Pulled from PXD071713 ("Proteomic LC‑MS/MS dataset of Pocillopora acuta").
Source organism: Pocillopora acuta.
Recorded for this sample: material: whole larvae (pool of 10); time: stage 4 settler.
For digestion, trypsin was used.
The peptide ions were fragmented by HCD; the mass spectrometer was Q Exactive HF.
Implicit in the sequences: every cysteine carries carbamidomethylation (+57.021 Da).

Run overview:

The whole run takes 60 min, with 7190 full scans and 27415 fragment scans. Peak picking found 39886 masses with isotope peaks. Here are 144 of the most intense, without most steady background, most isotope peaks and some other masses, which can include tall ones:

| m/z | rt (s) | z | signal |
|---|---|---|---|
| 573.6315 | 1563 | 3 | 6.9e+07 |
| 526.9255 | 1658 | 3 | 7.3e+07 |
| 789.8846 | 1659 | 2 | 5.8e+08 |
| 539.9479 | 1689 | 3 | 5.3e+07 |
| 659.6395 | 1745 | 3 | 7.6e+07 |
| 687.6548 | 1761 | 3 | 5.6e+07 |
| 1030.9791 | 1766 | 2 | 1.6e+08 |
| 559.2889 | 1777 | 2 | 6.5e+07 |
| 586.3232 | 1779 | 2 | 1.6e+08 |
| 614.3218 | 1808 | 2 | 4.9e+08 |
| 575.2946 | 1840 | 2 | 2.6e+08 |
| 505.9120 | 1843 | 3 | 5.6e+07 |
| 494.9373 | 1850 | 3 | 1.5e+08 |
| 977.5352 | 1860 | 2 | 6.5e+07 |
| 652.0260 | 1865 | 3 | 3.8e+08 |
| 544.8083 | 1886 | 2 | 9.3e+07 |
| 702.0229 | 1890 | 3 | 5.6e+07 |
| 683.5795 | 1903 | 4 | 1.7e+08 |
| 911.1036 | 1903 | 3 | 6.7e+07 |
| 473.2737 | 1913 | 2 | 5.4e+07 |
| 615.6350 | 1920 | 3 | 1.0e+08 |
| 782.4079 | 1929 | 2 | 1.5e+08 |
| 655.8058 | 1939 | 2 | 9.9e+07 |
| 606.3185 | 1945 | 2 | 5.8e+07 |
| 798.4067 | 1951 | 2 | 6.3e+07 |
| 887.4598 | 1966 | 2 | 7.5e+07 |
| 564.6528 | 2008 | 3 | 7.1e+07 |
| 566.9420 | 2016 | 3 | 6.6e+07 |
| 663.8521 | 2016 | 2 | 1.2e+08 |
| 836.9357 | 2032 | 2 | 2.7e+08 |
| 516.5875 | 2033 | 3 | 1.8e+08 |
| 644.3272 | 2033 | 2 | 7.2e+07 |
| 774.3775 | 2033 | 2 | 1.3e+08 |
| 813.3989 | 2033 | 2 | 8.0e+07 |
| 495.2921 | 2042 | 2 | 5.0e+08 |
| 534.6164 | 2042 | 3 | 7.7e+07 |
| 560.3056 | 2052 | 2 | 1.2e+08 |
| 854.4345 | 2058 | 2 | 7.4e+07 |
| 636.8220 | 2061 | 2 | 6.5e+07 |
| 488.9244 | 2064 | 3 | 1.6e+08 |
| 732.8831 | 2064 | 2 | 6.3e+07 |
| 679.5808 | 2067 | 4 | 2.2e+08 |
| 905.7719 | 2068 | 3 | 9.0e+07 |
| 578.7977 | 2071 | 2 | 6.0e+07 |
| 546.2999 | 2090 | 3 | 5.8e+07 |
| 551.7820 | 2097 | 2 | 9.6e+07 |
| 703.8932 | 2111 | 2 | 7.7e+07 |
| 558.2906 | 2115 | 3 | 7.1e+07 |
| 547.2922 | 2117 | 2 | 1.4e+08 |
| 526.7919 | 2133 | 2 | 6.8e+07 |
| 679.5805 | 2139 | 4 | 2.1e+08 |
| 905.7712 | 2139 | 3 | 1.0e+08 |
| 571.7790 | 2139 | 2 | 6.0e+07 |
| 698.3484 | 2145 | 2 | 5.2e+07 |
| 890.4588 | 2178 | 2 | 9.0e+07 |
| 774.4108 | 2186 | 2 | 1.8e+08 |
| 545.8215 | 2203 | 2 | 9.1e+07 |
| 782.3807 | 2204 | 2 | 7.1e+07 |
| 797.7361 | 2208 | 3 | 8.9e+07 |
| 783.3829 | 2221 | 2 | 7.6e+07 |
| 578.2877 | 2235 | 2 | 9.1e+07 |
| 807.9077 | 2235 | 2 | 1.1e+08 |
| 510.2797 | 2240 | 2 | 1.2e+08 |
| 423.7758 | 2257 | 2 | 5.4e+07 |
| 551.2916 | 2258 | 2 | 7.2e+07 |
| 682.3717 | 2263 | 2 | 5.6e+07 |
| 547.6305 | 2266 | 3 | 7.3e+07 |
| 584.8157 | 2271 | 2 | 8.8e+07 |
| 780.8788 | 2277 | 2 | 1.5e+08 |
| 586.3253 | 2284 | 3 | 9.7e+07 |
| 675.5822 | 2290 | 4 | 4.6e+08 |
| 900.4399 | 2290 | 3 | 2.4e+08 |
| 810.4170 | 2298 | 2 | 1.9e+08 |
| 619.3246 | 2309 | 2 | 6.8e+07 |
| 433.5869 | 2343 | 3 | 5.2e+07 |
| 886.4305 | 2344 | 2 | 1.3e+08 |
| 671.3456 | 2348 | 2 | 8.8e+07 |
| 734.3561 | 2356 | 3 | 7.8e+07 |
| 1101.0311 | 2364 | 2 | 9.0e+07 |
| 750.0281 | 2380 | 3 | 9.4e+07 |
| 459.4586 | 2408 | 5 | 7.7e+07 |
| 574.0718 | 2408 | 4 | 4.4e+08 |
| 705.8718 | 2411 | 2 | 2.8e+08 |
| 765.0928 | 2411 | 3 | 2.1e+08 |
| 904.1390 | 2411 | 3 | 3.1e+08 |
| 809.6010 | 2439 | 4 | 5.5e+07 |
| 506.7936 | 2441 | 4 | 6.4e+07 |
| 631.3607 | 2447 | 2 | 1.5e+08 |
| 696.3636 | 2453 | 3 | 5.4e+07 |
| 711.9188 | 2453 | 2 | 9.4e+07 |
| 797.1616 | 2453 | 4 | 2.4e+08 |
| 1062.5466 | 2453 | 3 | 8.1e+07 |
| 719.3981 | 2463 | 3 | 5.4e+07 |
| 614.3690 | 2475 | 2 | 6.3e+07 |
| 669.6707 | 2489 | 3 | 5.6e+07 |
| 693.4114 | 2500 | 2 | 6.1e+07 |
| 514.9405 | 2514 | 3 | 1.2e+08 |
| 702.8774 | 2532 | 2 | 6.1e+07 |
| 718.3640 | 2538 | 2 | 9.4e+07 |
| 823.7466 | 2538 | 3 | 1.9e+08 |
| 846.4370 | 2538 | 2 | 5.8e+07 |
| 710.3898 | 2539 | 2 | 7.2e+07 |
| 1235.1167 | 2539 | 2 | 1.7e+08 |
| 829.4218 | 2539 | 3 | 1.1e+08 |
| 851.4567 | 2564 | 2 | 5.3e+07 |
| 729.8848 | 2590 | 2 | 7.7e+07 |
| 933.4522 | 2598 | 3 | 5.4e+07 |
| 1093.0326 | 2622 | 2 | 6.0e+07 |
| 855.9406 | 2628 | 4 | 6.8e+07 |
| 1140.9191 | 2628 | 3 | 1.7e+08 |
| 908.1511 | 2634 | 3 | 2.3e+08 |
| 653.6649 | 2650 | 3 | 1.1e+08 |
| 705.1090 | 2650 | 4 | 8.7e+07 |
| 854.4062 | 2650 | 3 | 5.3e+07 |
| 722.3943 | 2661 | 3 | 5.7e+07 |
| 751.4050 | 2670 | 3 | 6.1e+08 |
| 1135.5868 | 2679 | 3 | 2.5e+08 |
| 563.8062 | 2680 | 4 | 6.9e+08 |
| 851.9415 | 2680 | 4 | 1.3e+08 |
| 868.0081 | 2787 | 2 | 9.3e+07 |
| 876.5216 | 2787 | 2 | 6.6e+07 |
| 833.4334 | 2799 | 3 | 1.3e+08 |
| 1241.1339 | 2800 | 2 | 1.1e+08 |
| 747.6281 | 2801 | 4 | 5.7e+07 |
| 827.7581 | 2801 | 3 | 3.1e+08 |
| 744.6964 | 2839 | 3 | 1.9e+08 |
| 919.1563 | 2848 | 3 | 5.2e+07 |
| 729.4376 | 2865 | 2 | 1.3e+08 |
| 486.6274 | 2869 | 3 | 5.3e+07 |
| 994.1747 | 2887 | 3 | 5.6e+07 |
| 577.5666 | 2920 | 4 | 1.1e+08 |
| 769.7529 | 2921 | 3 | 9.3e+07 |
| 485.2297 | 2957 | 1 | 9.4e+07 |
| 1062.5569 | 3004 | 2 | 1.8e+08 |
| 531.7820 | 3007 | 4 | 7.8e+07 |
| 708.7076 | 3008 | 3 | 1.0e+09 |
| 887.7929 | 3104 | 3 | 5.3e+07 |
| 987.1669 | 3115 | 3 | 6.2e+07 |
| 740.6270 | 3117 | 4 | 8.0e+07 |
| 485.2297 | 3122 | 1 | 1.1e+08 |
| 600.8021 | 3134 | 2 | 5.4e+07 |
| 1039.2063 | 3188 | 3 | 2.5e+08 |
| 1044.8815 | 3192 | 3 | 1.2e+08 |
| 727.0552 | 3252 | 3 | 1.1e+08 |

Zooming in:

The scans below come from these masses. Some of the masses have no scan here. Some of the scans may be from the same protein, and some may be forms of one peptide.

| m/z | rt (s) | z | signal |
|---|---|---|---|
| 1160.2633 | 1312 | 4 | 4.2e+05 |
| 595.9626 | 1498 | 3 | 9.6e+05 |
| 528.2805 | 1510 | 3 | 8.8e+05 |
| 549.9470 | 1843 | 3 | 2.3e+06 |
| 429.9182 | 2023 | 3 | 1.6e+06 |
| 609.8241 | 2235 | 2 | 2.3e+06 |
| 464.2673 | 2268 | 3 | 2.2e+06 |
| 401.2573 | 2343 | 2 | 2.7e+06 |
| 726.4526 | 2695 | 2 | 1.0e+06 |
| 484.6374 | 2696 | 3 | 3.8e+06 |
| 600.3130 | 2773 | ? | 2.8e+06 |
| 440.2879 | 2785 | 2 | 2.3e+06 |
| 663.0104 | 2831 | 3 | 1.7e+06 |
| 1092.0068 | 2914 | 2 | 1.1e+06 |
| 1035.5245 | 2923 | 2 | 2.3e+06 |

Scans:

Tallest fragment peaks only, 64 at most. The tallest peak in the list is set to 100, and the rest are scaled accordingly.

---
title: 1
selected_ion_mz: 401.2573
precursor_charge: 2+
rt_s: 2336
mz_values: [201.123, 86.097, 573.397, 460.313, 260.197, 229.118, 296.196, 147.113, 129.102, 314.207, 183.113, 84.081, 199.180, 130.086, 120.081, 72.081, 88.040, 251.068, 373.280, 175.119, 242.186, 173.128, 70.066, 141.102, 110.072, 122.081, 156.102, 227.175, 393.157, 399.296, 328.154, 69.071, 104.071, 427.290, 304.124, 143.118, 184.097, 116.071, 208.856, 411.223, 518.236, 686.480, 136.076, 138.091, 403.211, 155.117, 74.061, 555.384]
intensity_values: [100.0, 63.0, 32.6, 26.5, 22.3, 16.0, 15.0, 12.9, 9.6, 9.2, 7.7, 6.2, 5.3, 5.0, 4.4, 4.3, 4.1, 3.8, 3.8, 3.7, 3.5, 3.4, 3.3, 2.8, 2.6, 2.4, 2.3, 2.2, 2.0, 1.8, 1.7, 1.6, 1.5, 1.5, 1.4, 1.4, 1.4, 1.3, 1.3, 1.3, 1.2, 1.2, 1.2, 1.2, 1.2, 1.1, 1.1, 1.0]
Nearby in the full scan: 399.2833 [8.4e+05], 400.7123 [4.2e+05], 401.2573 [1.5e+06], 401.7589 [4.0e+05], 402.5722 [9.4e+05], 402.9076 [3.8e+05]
Top candidate: DLISILK 95%
Protein: RNA helicase (PMEA_00017962, A0AAU9X4W2, Pocillopora meandrina)
What each peak is: 84.081: immonium K-NH3; 86.097: immonium L/I; 88.040: a1; 129.102: y1-H2O; 130.086: y1-NH3; 147.113: y1; 199.180: int(LI-CO); 201.123: a2; 227.175: int(LI); 229.118: b2; 242.186: y2-H2O; 260.197: y2; 314.207: a3; 373.280: y3; 411.223: b4-H2O; 427.290: int(LISI); 460.313: y4; 555.384: y5-H2O; 573.397: y5; 686.480: y6

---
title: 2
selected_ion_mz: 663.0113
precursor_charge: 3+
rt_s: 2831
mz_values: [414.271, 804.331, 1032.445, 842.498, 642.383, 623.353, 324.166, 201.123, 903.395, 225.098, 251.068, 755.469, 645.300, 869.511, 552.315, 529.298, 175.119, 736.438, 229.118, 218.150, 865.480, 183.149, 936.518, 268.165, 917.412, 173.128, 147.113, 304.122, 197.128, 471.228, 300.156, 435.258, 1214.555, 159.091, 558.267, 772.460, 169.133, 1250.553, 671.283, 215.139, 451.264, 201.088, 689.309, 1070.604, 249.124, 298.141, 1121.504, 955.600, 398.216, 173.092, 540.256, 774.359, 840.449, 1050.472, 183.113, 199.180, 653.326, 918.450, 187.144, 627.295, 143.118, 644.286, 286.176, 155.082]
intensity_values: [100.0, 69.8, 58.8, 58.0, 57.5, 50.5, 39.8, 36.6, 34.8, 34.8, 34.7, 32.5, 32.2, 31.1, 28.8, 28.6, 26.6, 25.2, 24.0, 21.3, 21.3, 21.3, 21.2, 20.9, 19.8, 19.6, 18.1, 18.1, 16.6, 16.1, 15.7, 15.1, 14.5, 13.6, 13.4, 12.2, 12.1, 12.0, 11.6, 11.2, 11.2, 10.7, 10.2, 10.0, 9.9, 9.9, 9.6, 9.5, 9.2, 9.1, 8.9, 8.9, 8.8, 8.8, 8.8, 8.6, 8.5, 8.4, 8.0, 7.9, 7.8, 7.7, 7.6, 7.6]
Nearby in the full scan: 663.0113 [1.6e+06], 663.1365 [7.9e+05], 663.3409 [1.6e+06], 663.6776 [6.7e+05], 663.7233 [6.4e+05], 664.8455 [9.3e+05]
Top candidate: SHVFSMDIDLSLLDPVAK 99%
Protein: Rhamnosyl O-methyltransferase (PMEA_00015955, A0AAU9X2I5, Pocillopora meandrina)
What each peak is: 147.113: y1; 169.133: int(PV-CO); 197.128: int(PV); 201.123: y2-NH3; 218.150: y2; 225.098: b2; 229.118: int(DI); 268.165: int(PVA); 324.166: b3; 414.271: y4; 471.228: b4; 529.298: y5; 540.256: b5-H2O; 558.267: b5; 642.383: y6; 689.309: b6; 755.469: y7; 804.331: b7; 842.498: y8; 917.412: b8; 1032.445: b9; 1070.604: y10; 1214.555: b11-H2O

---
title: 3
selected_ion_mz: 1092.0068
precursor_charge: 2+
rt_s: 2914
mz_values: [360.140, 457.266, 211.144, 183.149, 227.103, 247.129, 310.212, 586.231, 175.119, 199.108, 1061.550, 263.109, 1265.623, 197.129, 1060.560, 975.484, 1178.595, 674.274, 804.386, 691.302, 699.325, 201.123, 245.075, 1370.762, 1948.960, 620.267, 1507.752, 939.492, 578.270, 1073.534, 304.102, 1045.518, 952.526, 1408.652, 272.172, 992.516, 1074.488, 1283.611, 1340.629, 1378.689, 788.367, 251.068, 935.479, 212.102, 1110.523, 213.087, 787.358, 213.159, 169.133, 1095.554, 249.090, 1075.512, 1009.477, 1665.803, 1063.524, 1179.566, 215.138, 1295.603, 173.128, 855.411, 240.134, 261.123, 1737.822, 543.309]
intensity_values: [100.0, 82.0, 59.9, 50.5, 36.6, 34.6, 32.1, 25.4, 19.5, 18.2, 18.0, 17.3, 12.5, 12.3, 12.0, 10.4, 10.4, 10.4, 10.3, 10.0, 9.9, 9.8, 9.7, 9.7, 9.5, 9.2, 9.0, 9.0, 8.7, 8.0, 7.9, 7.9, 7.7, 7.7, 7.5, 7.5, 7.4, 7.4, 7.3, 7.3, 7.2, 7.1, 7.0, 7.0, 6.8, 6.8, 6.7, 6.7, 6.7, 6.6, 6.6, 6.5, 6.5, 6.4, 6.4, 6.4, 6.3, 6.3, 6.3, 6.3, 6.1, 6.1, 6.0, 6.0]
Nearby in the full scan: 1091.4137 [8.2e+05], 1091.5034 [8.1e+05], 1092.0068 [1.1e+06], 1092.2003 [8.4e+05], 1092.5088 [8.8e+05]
Top candidate: unassigned

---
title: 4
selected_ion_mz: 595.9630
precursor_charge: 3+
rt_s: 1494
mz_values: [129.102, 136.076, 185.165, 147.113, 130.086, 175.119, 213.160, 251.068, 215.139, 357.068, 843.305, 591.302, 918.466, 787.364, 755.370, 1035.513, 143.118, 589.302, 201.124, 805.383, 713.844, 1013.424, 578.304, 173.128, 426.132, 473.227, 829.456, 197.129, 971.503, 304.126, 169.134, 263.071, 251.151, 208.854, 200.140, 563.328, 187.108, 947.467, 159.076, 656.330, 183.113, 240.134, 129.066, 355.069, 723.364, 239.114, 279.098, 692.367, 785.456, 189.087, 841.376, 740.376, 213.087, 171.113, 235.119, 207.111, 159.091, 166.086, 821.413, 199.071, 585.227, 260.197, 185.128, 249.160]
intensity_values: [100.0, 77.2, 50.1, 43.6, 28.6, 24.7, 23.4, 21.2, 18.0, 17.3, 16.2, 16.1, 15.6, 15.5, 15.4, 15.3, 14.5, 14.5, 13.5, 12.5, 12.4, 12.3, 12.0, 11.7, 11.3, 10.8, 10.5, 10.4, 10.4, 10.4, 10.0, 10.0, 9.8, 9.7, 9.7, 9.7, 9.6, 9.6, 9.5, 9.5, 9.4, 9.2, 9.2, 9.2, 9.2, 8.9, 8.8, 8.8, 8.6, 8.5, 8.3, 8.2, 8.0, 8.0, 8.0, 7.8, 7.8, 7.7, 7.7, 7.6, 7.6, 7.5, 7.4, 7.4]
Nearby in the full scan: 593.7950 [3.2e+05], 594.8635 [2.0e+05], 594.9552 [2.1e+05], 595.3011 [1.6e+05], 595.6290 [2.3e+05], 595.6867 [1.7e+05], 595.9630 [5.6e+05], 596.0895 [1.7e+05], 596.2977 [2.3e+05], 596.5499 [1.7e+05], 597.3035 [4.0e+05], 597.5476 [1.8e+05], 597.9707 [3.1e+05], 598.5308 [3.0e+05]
Top candidate: IVM(+15.99)DYLAQM(+15.99)DKDAIK 90%
Protein: Glycine--tRNA ligase (pdam_00008406, A0A3M6TVV1, Pocillopora damicornis)
What each peak is: 129.102: y1-H2O; 130.086: y1-NH3; 136.076: immonium Y; 147.113: y1; 185.165: a2; 213.160: b2; 260.197: y2; 426.132: int(M(+15.99)DY); 656.330: y11^2; 713.844: y12^2; 755.370: y13-CH4SO^2; 787.364: y13^2; 1035.513: y9

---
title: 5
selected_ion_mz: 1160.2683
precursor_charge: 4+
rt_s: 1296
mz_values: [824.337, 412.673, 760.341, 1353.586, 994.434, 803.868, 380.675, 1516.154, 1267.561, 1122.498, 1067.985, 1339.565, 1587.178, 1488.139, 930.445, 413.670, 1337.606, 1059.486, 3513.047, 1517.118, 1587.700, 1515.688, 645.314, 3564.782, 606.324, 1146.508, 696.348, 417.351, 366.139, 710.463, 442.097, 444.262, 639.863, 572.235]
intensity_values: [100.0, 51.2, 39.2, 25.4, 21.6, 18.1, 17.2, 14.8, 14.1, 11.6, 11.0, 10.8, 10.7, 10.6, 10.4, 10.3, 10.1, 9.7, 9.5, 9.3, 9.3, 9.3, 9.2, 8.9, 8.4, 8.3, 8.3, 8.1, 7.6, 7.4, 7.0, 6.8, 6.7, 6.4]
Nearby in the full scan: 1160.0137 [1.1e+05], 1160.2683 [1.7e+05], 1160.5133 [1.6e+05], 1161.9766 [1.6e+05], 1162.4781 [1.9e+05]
Top candidate: no reliable match

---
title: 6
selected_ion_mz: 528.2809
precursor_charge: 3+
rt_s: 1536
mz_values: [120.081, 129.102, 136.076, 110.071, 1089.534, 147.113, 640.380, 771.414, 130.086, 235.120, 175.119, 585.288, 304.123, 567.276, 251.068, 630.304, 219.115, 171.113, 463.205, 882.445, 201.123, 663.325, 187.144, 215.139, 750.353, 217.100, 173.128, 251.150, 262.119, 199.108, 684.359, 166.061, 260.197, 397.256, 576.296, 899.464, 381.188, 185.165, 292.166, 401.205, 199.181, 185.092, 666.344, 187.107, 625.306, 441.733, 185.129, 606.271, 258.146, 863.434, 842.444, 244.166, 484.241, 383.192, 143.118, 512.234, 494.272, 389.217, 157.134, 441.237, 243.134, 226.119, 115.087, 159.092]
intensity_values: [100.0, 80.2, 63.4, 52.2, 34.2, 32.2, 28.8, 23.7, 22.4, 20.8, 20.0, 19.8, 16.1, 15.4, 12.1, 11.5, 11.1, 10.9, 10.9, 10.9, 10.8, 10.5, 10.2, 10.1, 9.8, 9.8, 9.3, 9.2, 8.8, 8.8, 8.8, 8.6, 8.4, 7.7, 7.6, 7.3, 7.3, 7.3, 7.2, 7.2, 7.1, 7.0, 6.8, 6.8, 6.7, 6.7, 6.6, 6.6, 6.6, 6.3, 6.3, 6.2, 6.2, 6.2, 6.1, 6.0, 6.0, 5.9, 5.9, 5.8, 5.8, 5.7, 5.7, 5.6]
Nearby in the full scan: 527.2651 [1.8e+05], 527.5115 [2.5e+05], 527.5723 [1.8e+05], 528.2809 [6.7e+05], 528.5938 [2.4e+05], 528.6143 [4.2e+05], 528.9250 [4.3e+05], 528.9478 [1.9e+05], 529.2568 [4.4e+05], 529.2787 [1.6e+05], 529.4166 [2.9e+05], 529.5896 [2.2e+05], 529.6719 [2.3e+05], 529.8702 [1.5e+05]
Top candidate: TPTTPSVQMGSVHIK 99%
Protein: Coatomer subunit delta (pdam_00001851, A0A3M6TNT3, Pocillopora damicornis)
What each peak is: 110.071: immonium H; 129.102: y1-H2O; 130.086: y1-NH3; 147.113: y1; 171.113: a2; 199.108: b2; 260.197: y2; 381.188: int(GSVH); 383.192: b4-H2O; 397.256: y3; 401.205: b4; 441.237: y8-H2O^2; 441.733: y8-NH3^2; 484.241: int(PTTPS); 567.276: b6-H2O; 585.288: b6; 640.380: y6; 666.344: b7-H2O; 684.359: b7; 771.414: y7; 882.445: y8-NH3

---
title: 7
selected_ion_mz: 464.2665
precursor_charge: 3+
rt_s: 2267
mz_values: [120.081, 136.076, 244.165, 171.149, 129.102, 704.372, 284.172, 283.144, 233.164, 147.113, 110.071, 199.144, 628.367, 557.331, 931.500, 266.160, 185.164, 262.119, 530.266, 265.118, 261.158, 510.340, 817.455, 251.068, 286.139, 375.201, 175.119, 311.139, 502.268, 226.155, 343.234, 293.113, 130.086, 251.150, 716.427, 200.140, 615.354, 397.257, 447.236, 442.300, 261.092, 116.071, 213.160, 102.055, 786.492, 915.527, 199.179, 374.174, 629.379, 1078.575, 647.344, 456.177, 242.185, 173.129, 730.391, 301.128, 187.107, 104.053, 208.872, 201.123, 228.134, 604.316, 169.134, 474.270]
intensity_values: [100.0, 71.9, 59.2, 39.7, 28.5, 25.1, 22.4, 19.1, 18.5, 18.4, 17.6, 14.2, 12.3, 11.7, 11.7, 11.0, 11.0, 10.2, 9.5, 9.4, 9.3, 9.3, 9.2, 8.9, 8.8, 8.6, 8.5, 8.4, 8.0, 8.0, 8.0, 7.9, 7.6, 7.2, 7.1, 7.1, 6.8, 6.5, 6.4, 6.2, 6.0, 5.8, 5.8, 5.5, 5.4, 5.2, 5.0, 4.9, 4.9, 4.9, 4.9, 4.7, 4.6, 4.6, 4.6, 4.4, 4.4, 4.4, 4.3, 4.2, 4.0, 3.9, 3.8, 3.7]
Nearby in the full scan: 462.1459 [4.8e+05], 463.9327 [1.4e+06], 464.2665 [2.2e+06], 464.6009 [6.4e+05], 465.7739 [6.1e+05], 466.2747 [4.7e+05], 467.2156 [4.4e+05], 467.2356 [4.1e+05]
Top candidate: VVLFNIGSIYHK via the M+1 peak 99%
Protein: Glycogen [starch] synthase (pdam_00011808, A0A3M6TAL4, Pocillopora damicornis)
What each peak is: 110.071: immonium H; 120.081: immonium F; 129.102: y1-H2O; 130.086: y1-NH3; 136.076: immonium Y; 147.113: y1; 171.149: a2; 173.129: int(SI-CO); 185.164: int(VL-CO); 199.144: b2; 200.140: int(NI-CO); 201.123: int(SI); 213.160: int(VL); 228.134: int(NI); 233.164: int(LF-CO); 261.158: int(LF); 262.119: int(FN); 266.160: y2-H2O; 284.172: y2; 301.128: int(YH); 375.201: int(LFN); 447.236: y3; 474.270: int(VLFN); 647.344: y5; 704.372: y6; 817.455: y7; 931.500: y8; 1078.575: y9

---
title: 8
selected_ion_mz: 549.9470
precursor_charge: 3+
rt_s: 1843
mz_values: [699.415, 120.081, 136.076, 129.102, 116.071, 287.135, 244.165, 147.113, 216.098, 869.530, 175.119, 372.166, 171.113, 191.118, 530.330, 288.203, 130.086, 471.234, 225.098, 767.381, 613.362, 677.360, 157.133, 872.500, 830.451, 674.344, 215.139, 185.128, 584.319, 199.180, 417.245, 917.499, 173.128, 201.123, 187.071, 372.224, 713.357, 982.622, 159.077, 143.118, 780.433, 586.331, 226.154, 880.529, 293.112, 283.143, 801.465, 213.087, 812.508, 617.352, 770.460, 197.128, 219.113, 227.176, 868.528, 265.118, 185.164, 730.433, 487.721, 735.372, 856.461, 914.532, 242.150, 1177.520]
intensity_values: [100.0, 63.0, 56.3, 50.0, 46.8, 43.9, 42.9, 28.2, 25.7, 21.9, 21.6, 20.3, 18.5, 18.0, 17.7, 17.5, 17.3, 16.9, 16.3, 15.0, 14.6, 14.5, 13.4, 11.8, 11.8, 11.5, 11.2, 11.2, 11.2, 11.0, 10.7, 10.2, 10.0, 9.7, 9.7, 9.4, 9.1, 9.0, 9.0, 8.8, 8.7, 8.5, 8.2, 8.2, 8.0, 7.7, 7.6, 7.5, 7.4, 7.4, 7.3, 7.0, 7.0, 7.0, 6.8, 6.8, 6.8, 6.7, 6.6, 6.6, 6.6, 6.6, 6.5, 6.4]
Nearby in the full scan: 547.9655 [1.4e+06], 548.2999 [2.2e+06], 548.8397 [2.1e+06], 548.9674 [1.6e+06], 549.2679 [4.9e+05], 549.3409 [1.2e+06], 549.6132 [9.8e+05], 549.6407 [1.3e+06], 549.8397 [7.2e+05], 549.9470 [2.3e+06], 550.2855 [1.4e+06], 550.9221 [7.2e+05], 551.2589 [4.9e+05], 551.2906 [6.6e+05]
Top candidate: SHFVLEEQM(+15.99)LEIR via the M+1 peak 99%
Protein: Glycine--tRNA ligase (pdam_00008406, A0A3M6TVV1, Pocillopora damicornis)
What each peak is: 120.081: immonium F; 175.119: y1; 225.098: b2; 288.203: y2; 372.166: b3; 417.245: y3; 471.234: b4; 530.330: y4; 584.319: b5; 613.362: y5-CH4SO; 677.360: y5; 713.357: b6

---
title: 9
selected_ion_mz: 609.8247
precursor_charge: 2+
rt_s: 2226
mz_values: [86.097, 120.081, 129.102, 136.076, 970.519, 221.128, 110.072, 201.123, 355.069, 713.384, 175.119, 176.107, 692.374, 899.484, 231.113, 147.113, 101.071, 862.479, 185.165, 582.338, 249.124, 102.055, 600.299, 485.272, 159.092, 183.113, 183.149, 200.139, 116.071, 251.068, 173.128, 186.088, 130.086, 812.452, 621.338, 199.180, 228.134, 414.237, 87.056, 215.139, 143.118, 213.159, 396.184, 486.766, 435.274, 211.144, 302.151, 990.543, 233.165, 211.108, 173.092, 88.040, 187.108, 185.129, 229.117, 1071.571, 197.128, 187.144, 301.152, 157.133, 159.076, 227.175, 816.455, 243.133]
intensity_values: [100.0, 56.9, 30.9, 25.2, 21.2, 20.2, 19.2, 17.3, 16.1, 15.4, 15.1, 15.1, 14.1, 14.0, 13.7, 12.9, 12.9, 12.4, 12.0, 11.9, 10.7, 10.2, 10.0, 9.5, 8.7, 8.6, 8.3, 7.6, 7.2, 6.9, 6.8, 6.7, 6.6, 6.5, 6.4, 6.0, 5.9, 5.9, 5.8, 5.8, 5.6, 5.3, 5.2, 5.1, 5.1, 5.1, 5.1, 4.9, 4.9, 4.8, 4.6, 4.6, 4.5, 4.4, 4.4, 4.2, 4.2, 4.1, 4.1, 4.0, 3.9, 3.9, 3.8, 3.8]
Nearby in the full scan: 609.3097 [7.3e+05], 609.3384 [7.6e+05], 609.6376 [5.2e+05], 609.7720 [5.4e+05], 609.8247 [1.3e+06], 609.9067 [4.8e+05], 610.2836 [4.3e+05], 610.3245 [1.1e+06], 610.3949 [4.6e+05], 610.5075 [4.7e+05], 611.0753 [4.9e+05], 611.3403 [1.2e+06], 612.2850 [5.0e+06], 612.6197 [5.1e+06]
Top candidate: EVQGLAADFLR 99%
Protein: RNA helicase (PMEA_00017962, A0AAU9X4W2, Pocillopora meandrina)
What each peak is: 86.097: immonium L/I; 88.040: immonium D; 101.071: immonium Q; 102.055: a1; 120.081: immonium F; 175.119: y1; 201.123: a2; 211.108: b2-H2O; 229.117: b2; 396.184: b4-H2O; 435.274: y3; 486.766: y9-H2O^2; 621.338: y5; 692.374: y6; 862.479: y8; 990.543: y9

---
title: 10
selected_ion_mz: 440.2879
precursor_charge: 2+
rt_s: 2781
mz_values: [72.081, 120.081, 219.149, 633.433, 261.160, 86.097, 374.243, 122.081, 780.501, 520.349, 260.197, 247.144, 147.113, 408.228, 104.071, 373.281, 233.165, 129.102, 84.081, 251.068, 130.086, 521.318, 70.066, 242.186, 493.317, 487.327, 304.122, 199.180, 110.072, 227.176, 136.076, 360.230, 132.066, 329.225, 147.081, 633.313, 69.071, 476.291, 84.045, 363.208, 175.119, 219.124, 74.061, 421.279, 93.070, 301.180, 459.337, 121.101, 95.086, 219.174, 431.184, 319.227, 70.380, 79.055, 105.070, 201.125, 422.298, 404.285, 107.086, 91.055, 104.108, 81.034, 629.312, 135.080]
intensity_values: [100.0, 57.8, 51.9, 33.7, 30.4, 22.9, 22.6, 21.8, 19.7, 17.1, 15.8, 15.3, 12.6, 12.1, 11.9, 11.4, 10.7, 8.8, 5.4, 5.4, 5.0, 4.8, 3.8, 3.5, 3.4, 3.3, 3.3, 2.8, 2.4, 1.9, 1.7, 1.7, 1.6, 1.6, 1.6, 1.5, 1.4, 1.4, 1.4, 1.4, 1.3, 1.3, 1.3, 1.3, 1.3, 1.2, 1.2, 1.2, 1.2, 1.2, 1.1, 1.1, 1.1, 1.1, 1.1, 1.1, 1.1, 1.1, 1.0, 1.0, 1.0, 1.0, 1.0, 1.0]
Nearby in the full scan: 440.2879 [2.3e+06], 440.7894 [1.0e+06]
Top candidate: VFLFLLK 99%
Protein: Glycine--tRNA ligase (pdam_00008406, A0A3M6TVV1, Pocillopora damicornis)
What each peak is: 72.081: immonium V; 84.081: immonium K-NH3; 86.097: immonium L/I; 120.081: immonium F; 129.102: y1-H2O; 130.086: y1-NH3; 147.113: y1; 199.180: int(LL-CO); 219.149: a2; 227.176: int(LL); 233.165: int(FL-CO); 242.186: y2-H2O; 247.144: b2; 260.197: y2; 261.160: int(FL); 360.230: b3; 373.281: y3; 374.243: int(LFL); 408.228: int(FLF); 487.327: int(LFLL); 520.349: y4; 633.433: y5; 780.501: y6

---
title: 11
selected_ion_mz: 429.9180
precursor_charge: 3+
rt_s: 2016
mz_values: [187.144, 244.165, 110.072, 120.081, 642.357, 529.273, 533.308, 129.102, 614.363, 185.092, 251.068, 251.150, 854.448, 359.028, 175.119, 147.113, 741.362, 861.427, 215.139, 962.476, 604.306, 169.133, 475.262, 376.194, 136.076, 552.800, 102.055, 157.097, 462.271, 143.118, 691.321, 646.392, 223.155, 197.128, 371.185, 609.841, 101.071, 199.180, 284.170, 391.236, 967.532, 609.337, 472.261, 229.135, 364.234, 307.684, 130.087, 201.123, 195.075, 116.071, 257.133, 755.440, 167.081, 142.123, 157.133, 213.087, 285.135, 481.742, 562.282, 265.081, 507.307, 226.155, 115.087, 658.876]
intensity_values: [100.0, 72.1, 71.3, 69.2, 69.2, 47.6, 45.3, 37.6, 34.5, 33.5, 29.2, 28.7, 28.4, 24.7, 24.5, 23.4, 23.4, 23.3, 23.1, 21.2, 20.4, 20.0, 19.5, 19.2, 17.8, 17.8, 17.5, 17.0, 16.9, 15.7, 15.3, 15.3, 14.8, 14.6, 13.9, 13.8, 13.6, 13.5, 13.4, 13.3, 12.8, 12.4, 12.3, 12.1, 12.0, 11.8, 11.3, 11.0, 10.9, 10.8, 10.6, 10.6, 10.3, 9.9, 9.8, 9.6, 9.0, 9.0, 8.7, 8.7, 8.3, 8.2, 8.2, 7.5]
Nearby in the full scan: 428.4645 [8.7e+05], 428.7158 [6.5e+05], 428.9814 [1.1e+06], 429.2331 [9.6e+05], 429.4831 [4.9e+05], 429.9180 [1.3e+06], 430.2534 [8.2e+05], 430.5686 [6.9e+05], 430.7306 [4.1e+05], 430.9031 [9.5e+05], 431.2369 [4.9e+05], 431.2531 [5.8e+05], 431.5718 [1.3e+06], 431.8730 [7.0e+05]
Top candidate: SRVEGLLAAFPK 99%
Protein: Coatomer subunit delta (pdam_00001851, A0A3M6TNT3, Pocillopora damicornis)
What each peak is: 102.055: immonium E; 120.081: immonium F; 129.102: y1-H2O; 130.087: y1-NH3; 147.113: y1; 226.155: y2-H2O; 244.165: y2; 391.236: y3; 462.271: y4; 529.273: b5; 533.308: y5; 614.363: a6; 642.357: b6; 646.392: y6; 755.440: b7
Another precursor seems to contribute: TIITGIEMFHK, 3+, precursor 430.57. Ions: 215.139: b2; 284.170: y2; 562.282: y4; 691.321: y5; 861.427: y7; 962.476: y8

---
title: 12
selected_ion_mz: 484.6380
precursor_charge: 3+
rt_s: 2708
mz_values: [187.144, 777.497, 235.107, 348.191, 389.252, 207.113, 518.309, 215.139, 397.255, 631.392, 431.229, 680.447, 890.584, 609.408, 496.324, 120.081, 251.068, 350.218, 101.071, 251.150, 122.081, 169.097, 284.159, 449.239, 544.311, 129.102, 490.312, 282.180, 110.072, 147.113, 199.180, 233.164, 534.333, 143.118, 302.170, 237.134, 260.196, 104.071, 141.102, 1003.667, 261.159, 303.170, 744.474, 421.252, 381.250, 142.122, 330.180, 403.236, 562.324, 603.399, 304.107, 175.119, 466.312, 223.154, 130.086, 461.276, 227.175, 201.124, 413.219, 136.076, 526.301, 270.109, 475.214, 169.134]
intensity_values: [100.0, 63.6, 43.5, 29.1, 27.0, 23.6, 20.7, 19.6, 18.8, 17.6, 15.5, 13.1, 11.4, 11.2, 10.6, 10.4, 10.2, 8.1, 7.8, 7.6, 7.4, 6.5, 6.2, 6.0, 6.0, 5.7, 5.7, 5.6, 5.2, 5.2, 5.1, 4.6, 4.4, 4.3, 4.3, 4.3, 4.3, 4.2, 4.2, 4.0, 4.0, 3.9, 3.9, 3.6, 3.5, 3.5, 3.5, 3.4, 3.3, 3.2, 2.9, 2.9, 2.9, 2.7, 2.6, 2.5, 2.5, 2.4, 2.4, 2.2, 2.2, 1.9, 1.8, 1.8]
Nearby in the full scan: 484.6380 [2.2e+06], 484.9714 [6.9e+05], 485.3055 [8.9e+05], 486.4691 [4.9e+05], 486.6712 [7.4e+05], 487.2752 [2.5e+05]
Top candidate: TISFILPAIVHIK 99%
Protein: RNA helicase (PMEA_00017962, A0AAU9X4W2, Pocillopora meandrina)
What each peak is: 110.072: immonium H; 120.081: immonium F; 129.102: y1-H2O; 130.086: y1-NH3; 141.102: int(PA-CO); 147.113: y1; 169.097: int(PA); 187.144: a2; 199.180: int(IL-CO); 201.124: int(IS); 207.113: int(SF-CO); 215.139: b2; 223.154: int(HI-CO); 227.175: int(IL); 233.164: int(FI-CO); 235.107: int(SF); 237.134: int(VH); 251.150: int(HI); 260.196: y2; 261.159: int(FI); 282.180: int(LPA); 284.159: b3-H2O; 302.170: b3; 330.180: int(ISF-H2O); 348.191: int(ISF); 350.218: int(IVH); 381.250: int(PAIV); 389.252: y7^2; 397.255: y3; 421.252: int(AIVH); 431.229: b4-H2O; 449.239: b4; 461.276: int(ISFI); 496.324: y4; 518.309: int(PAIVH); 544.311: b5-H2O; 562.324: b5; 609.408: y5; 631.392: int(PAIVHI); 680.447: y6; 777.497: y7; 890.584: y8; 1003.667: y9

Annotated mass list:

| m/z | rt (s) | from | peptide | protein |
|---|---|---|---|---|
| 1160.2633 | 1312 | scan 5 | unassigned | - |
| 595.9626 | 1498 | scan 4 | IVM(+15.99)DYLAQM(+15.99)DKDAIK | Glycine--tRNA ligase (A0A3M6TVV1) |
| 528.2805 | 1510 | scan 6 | TPTTPSVQMGSVHIK | Coatomer subunit delta (A0A3M6TNT3) |
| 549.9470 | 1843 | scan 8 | SHFVLEEQM(+15.99)LEIR via the M+1 peak | Glycine--tRNA ligase (A0A3M6TVV1) |
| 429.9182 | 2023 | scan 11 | SRVEGLLAAFPK | Coatomer subunit delta (A0A3M6TNT3) |
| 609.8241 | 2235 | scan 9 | EVQGLAADFLR | RNA helicase (A0AAU9X4W2) |
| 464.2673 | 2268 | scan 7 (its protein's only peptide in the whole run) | VVLFNIGSIYHK via the M+1 peak | Glycogen [starch] synthase (A0A3M6TAL4) (rests on one peptide) |
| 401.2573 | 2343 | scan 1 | DLISILK | RNA helicase (A0AAU9X4W2) |
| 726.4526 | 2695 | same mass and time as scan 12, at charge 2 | TISFILPAIVHIK | RNA helicase (A0AAU9X4W2) |
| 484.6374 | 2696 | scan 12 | TISFILPAIVHIK | RNA helicase (A0AAU9X4W2) |
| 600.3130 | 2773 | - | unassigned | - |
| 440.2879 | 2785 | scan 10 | VFLFLLK | Glycine--tRNA ligase (A0A3M6TVV1) |
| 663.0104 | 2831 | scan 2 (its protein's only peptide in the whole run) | SHVFSMDIDLSLLDPVAK | Rhamnosyl O-methyltransferase (A0AAU9X2I5) (rests on one peptide) |
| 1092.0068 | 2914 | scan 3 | unassigned | - |
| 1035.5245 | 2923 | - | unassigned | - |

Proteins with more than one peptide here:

- Scans 1, 9 and 12: 3 peptides of RNA helicase (PMEA_00017962, A0AAU9X4W2, Pocillopora meandrina). These scans cover residues 151-163, 291-301 and 461-467 of its 671 residues.
- Scans 4, 8 and 10: 3 peptides of Glycine--tRNA ligase (pdam_00008406, A0A3M6TVV1, Pocillopora damicornis). These scans cover residues 175-187, 421-427 and 533-547 of its 678 residues.
- Scans 6 and 11: 2 peptides of Coatomer subunit delta (pdam_00001851, A0A3M6TNT3, Pocillopora damicornis). These scans cover residues 27-38 and 260-274 of its 508 residues.